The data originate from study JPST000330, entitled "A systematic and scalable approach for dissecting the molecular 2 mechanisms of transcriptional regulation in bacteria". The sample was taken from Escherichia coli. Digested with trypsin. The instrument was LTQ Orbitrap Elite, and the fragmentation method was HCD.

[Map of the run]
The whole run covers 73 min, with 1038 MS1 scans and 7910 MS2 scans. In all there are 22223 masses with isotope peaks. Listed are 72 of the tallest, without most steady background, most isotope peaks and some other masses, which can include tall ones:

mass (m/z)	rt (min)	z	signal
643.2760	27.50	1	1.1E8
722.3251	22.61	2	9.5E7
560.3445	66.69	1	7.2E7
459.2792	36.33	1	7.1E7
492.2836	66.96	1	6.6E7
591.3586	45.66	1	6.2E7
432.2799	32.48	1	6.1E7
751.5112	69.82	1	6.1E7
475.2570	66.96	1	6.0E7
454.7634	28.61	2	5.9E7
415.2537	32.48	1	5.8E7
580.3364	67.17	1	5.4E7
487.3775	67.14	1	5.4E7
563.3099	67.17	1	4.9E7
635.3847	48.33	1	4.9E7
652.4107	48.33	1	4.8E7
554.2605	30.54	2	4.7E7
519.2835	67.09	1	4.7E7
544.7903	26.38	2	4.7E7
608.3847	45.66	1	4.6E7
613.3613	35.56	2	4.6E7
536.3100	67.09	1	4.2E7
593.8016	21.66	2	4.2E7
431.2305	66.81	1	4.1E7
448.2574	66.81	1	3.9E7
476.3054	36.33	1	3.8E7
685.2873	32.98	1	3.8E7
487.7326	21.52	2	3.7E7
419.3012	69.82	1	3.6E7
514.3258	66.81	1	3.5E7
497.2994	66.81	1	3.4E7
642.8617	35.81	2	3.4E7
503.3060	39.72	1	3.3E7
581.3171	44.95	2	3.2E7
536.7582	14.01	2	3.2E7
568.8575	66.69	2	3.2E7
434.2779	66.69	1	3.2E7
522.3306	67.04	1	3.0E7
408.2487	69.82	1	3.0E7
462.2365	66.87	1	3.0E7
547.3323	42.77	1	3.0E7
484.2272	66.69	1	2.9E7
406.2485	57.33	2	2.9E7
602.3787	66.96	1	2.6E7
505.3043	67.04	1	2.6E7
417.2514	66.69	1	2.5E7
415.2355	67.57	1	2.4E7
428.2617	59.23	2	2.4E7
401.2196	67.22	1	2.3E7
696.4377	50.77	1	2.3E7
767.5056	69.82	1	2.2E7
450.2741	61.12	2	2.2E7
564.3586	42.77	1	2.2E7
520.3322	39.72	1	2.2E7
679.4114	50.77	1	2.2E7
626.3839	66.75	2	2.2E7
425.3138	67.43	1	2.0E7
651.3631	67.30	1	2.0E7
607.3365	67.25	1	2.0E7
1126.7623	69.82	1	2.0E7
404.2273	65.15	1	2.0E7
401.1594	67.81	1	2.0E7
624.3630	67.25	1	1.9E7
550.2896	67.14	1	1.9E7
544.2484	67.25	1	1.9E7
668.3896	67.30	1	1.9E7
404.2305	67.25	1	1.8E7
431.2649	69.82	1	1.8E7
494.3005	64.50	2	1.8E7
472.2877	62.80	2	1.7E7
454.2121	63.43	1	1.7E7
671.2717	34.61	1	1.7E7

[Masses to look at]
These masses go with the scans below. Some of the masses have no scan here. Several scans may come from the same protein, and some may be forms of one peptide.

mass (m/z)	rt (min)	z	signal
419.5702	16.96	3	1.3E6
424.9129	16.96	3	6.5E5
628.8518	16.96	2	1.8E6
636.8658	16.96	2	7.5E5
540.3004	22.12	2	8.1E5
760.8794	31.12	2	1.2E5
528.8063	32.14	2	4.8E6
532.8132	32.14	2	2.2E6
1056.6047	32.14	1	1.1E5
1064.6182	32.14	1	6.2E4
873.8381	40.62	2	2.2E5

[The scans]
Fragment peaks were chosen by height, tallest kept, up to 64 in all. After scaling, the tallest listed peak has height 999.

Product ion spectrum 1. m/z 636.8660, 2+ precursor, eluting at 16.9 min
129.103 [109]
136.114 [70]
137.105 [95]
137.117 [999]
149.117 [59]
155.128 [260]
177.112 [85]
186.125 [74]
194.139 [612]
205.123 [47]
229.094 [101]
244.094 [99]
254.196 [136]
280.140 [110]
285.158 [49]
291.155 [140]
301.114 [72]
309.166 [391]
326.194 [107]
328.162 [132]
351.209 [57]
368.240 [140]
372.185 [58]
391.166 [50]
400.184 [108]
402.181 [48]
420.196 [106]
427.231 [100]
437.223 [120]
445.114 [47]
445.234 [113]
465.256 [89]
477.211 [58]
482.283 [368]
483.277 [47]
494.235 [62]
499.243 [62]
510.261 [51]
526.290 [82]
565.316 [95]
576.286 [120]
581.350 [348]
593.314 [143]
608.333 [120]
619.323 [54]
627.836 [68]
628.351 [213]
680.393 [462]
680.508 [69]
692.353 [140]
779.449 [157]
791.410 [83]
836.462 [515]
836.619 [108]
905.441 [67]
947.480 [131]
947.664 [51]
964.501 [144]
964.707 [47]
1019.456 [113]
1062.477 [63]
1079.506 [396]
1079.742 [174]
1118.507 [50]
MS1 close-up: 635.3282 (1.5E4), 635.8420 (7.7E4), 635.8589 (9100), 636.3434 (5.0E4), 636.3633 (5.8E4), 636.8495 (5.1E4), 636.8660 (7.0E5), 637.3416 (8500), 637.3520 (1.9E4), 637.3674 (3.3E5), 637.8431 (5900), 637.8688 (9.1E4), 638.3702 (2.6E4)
Candidate peptides:
1. GK(+8)DQGVVVNNVK(+8) (0.99)
Protein: Periplasmic serine endoprotease DegP (degP, P0C0V1)
Fragment annotation: {"y1-H2O": 137.12, "y1": 155.13, "b2-NH3": 177.11, "b2": 194.14, "int. NN": 229.09, "int. DQ": 244.09, "y2": 254.20, "int. QGV": 285.16, "b3-H2O": 291.16, "int. DQG": 301.11, "b3": 309.17, "int. VNN": 328.16, "y3-NH3": 351.21, "y3": 368.24, "int. DQGV": 400.18, "b4-NH3": 420.20, "int. VVNN": 427.23, "b4": 437.22, "y4-NH3": 465.26, "b5-NH3": 477.21, "y4": 482.28, "a6": 565.32, "b6-NH3": 576.29, "y5": 581.35, "b6": 593.31, "p-NH3²⁺": 628.35}

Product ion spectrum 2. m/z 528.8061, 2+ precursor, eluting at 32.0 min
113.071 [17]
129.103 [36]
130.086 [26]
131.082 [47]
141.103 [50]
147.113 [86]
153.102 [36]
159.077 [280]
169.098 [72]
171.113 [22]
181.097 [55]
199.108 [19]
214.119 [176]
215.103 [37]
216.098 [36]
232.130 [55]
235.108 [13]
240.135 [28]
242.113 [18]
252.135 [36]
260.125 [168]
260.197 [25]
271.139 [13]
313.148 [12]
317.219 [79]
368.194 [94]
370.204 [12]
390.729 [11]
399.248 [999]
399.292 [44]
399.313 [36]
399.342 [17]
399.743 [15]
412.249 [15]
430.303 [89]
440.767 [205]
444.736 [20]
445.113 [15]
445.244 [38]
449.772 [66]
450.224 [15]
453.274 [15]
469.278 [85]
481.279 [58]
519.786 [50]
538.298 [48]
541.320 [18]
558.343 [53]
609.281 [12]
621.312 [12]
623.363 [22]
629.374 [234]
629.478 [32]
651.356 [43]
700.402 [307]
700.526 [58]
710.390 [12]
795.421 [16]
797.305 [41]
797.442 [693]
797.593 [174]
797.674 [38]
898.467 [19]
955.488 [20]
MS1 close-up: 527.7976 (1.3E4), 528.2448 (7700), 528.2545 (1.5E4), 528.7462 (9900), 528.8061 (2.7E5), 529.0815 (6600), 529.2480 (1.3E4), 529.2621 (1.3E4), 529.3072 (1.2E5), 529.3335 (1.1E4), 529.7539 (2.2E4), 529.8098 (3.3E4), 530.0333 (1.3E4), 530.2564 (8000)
Candidate peptides:
1. TGTPAAQIGLK (0.99)
Protein: Periplasmic serine endoprotease DegP (degP, P0C0V1)
Fragment annotation: {"y1-H2O": 129.10, "y1-NH3": 130.09, "a2": 131.08, "int. PA-CO": 141.10, "y1": 147.11, "b2": 159.08, "int. PA": 169.10, "int. IG": 171.11, "int. TP-H2O": 181.10, "int. TP": 199.11, "a3": 232.13, "int. PAA": 240.14, "b3-H2O": 242.11, "b3": 260.13, "y2": 260.20, "int. AAQ": 271.14, "y3": 317.22, "int. PAAQ": 368.19, "int. AQIG": 370.20, "y8²⁺": 399.25, "y4": 430.30, "y9-H2O²⁺": 440.77, "y9²⁺": 449.77, "y10-H2O²⁺": 469.28, "int. PAAQI": 481.28, "int. PAAQIG": 538.30}

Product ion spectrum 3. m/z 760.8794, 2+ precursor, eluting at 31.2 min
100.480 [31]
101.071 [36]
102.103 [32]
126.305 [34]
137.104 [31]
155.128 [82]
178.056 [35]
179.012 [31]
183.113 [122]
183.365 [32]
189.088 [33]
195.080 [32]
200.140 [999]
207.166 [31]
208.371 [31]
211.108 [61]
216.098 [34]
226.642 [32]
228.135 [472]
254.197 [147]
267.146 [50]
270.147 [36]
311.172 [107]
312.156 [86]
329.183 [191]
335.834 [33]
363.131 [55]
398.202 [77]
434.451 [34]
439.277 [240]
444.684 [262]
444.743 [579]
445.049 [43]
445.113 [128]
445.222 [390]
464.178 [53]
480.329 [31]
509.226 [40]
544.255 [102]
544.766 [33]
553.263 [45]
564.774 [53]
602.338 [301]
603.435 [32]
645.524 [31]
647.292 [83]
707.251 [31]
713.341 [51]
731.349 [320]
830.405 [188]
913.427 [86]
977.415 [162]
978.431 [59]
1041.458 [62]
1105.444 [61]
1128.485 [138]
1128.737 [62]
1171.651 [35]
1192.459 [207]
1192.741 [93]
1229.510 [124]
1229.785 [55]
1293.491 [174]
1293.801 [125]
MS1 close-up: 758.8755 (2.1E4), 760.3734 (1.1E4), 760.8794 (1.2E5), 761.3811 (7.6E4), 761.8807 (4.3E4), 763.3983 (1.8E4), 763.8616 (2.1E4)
Candidate peptides:
1. NLTSQM(ox)VEYGQVK(+8) (0.99)
Protein: Periplasmic serine endoprotease DegP (degP, P0C0V1)
Fragment annotation: {"imm. Q": 101.07, "y1": 155.13, "int. TS": 189.09, "a2": 200.14, "b2-NH3": 211.11, "int. SQ": 216.10, "b2": 228.14, "y2": 254.20, "b3-H2O": 311.17, "b3-NH3": 312.16, "b3": 329.18, "int. SQM(ox)": 363.13, "b4-H2O": 398.20, "y4": 439.28, "int. TSQM(ox)": 464.18, "y9-NH3²⁺": 544.77, "y9²⁺": 553.26, "y5": 602.34}

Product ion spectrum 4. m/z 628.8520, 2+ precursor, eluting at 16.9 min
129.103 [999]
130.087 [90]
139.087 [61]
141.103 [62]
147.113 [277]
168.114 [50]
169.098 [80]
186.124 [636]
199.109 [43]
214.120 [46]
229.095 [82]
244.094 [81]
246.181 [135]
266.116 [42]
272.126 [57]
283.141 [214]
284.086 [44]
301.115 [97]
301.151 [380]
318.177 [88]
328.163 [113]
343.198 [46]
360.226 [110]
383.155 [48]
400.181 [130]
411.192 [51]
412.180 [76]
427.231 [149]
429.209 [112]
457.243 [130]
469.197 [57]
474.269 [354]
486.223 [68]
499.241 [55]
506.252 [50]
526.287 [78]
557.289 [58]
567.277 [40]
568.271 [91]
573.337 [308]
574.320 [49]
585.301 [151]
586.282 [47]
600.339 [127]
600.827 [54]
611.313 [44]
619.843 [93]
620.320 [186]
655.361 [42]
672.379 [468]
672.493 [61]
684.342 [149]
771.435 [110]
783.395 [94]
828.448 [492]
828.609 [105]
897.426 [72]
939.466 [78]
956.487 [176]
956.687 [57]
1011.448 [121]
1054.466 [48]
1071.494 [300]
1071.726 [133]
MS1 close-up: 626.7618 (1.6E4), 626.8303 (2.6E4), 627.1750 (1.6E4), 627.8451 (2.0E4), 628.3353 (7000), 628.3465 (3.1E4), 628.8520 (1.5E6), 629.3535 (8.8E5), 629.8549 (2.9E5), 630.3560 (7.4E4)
Candidate peptides:
1. GKDQGVVVNNVK (0.99)
Protein: Periplasmic serine endoprotease DegP (degP, P0C0V1)
Fragment annotation: {"y1-H2O": 129.10, "y1-NH3": 130.09, "y1": 147.11, "b2-H2O": 168.11, "b2-NH3": 169.10, "b2": 186.12, "int. VN": 214.12, "int. NN": 229.10, "int. DQ": 244.09, "y2": 246.18, "b3-H2O": 283.14, "int. DQG": 301.12, "b3": 301.15, "int. VNN": 328.16, "y3-NH3": 343.20, "y3": 360.23, "int. DQGV": 400.18, "b4-H2O": 411.19, "b4-NH3": 412.18, "int. VVNN": 427.23, "b4": 429.21, "y4-NH3": 457.24, "b5-NH3": 469.20, "y4": 474.27, "b5": 486.22, "b6-H2O": 567.28, "b6-NH3": 568.27, "y5": 573.34, "b6": 585.30, "y11²⁺": 600.34, "p-H2O²⁺": 619.84}

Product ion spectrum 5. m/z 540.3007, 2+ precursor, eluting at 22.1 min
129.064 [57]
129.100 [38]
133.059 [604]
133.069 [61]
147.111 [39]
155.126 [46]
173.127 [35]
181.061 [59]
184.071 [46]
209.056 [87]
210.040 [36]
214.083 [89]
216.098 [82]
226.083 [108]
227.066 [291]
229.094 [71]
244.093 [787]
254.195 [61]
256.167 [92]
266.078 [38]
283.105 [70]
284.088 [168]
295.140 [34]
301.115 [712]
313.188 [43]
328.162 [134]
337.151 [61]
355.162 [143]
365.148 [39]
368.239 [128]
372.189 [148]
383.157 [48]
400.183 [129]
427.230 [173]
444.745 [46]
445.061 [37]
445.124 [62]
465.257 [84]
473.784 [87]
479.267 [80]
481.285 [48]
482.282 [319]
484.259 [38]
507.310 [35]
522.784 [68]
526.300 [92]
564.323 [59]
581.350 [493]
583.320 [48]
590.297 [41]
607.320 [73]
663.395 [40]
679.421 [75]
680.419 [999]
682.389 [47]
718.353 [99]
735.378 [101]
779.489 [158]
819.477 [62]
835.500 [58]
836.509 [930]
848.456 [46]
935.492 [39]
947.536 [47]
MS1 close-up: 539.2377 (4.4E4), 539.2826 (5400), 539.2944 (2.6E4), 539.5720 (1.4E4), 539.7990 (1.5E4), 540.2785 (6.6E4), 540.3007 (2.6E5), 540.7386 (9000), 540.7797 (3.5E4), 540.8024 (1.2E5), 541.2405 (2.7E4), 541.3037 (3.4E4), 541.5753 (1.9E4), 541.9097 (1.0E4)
Relative to scan 1, this peptide measures about 193.13 Da lighter. The peaks in common include that scan's y1, y2, y3, y4 and y5. Shifted by that mass: scan 1's b4 to 244.09 (b2 here), b6 to 400.18 (b4 here).
Candidate peptides:
1. DQGVVVNNVK(+8) (0.99)
Protein: Periplasmic serine endoprotease DegP (degP, P0C0V1)
Fragment annotation: {"y1": 155.13, "a2": 216.10, "b2-H2O": 226.08, "b2-NH3": 227.07, "int. NN": 229.09, "b2": 244.09, "y2": 254.20, "int. GVV": 256.17, "b3-H2O": 283.11, "b3-NH3": 284.09, "b3": 301.12, "int. VVN": 313.19, "int. VNN": 328.16, "y3": 368.24, "a4": 372.19, "b4-NH3": 383.16, "b4": 400.18, "int. VVNN": 427.23, "y4-NH3": 465.26, "y4": 482.28, "y5-NH3": 564.32, "y5": 581.35, "y6-NH3": 663.40, "y6": 680.42, "y7": 779.49, "y8-NH3": 819.48, "y8": 836.51, "y9-NH3": 947.54}

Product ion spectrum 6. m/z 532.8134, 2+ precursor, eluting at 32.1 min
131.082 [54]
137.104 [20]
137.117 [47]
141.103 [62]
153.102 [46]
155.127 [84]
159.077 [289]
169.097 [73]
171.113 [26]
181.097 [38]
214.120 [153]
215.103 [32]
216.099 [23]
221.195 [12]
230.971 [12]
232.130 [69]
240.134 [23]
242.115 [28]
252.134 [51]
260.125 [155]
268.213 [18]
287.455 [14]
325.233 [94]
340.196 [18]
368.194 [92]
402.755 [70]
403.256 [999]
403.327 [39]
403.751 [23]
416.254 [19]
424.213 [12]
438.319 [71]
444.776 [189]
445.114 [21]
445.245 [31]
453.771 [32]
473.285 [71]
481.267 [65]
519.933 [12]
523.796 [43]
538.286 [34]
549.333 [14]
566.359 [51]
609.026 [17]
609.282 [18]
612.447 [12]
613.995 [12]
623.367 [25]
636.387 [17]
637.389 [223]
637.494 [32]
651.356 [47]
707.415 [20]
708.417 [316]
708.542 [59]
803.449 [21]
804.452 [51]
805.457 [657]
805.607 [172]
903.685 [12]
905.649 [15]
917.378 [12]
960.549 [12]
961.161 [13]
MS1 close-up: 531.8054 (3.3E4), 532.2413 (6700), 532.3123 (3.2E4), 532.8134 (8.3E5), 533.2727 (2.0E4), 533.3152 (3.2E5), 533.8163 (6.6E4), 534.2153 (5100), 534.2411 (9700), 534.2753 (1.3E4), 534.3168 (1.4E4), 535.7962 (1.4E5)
Relative to scan 2, this peptide measures about 8.01 Da heavier. The peaks in common include scan 2's b2 and b3. Shifted by that mass, divided by the ion's charge: that scan's y1 to 155.13, y2 to 268.21, y3 to 325.23, y4 to 438.32, y8²⁺ to 403.26.
Candidate peptides:
1. TGTPAAQIGLK(+8) (0.99)
Protein: Periplasmic serine endoprotease DegP (degP, P0C0V1)
Fragment annotation: {"a2": 131.08, "y1-H2O": 137.12, "int. PA-CO": 141.10, "y1": 155.13, "b2": 159.08, "int. PA": 169.10, "int. IG": 171.11, "a3": 232.13, "int. PAA": 240.13, "b3-H2O": 242.12, "b3": 260.13, "y2": 268.21, "y3": 325.23, "int. PAAQ": 368.19, "y8²⁺": 403.26, "y8²⁺+i": 403.75, "y4": 438.32, "y9-H2O²⁺": 444.78, "y10-H2O²⁺": 473.29}

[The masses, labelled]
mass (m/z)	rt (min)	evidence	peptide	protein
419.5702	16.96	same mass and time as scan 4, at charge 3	GKDQGVVVNNVK	degP
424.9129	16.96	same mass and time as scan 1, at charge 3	GK(+8)DQGVVVNNVK(+8)	degP
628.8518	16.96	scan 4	GKDQGVVVNNVK	degP
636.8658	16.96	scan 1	GK(+8)DQGVVVNNVK(+8)	degP
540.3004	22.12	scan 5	DQGVVVNNVK(+8)	degP
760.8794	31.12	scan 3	NLTSQM(ox)VEYGQVK(+8)	degP
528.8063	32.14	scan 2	TGTPAAQIGLK	degP
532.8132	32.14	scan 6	TGTPAAQIGLK(+8)	degP
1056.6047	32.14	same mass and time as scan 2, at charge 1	TGTPAAQIGLK	degP
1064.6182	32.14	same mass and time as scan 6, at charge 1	TGTPAAQIGLK(+8)	degP
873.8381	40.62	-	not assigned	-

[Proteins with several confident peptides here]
- Scans 1, 2, 3, 4, 5 and 6: 4 peptides of Periplasmic serine endoprotease DegP (degP, P0C0V1). These scans cover residues 275-287 and 406-428 of its 474 residues.